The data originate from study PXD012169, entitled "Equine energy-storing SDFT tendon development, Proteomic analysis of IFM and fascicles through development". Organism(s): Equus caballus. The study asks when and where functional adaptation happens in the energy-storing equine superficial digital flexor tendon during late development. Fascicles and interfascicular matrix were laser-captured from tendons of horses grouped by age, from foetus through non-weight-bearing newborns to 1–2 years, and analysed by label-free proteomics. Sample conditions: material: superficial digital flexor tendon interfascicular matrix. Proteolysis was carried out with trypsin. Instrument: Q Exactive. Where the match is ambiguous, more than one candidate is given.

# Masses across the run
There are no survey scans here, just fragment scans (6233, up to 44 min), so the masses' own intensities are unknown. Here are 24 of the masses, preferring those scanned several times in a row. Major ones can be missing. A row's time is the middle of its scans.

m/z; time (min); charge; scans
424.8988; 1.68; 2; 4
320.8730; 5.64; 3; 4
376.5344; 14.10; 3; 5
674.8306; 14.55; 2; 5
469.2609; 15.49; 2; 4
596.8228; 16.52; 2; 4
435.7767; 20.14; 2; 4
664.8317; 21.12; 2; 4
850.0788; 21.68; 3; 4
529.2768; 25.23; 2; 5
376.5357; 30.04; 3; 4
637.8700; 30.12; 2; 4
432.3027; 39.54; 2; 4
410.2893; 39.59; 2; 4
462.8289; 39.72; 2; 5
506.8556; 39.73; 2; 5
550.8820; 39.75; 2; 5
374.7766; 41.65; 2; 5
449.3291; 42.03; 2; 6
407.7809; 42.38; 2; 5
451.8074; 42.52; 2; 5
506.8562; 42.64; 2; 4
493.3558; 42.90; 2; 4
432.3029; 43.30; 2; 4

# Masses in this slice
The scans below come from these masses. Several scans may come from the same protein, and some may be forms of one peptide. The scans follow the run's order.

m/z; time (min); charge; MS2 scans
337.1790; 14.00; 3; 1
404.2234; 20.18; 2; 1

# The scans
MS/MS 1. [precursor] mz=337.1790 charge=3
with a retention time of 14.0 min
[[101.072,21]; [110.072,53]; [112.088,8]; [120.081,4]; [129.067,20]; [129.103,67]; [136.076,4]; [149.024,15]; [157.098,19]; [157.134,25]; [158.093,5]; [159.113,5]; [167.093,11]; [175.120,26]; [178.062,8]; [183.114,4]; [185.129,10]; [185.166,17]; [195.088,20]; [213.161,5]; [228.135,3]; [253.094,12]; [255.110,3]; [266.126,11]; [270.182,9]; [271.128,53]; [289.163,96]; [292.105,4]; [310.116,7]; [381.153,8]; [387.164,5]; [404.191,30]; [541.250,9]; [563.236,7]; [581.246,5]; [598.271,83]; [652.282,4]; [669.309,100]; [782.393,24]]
Candidate sequences: {"AGVLAGHDNR": "almost certain"}
Peaks accounted for:
[[101.072,21] = a2; [110.072,53] = immonium H; [112.088,8] = immonium R-NH3; [120.081,4] = none; [129.067,20] = b2; [129.103,67] = internal-GV-CO; [136.076,4] = none; [149.024,15] = none; [157.098,19] = internal-GV; [157.134,25] = internal-LA-CO; [158.093,5] = y1-NH3; [159.113,5] = none; [167.093,11] = internal-GH-CO; [175.120,26] = y1; [178.062,8] = none; [183.114,4] = none; [185.129,10] = internal-LA; [185.166,17] = internal-VL-CO; [195.088,20] = internal-GH; [213.161,5] = internal-VL; [228.135,3] = b3; [253.094,12] = internal-HD; [255.110,3] = none; [266.126,11] = internal-AGH; [270.182,9] = internal-GVL; [271.128,53] = y4^2+; [289.163,96] = y2; [292.105,4] = none; [310.116,7] = internal-GHD; [381.153,8] = internal-AGHD; [387.164,5] = y3-NH3; [404.191,30] = y3; [541.250,9] = y4; [563.236,7] = none; [581.246,5] = y5-NH3; [598.271,83] = y5; [652.282,4] = y6-NH3; [669.309,100] = y6; [782.393,24] = y7]

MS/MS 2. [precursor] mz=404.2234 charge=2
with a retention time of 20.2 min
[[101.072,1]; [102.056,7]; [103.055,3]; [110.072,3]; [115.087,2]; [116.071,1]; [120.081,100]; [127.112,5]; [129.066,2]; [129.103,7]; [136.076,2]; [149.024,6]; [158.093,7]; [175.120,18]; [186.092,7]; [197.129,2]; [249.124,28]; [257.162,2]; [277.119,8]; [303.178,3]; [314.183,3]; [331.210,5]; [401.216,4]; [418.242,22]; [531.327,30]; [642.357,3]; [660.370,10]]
Candidate sequences: {"FEISGVR": "almost certain"}
Peaks accounted for:
[[101.072,1] = none; [102.056,7] = immonium E; [103.055,3] = none; [110.072,3] = none; [115.087,2] = none; [116.071,1] = none; [120.081,100] = immonium F; [127.112,5] = none; [129.066,2] = none; [129.103,7] = none; [136.076,2] = none; [149.024,6] = none; [158.093,7] = y1-NH3; [175.120,18] = y1; [186.092,7] = none; [197.129,2] = none; [249.124,28] = a2; [257.162,2] = y2-NH3; [277.119,8] = b2; [303.178,3] = none; [314.183,3] = y3-NH3; [331.210,5] = y3; [401.216,4] = y4-NH3; [418.242,22] = y4; [531.327,30] = y5; [642.357,3] = y6-H2O; [660.370,10] = y6]

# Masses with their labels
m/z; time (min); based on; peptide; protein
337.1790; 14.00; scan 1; AGVLAGHDNR; GNB2
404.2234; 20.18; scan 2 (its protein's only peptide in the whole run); FEISGVR; PGM2 (rests on one peptide)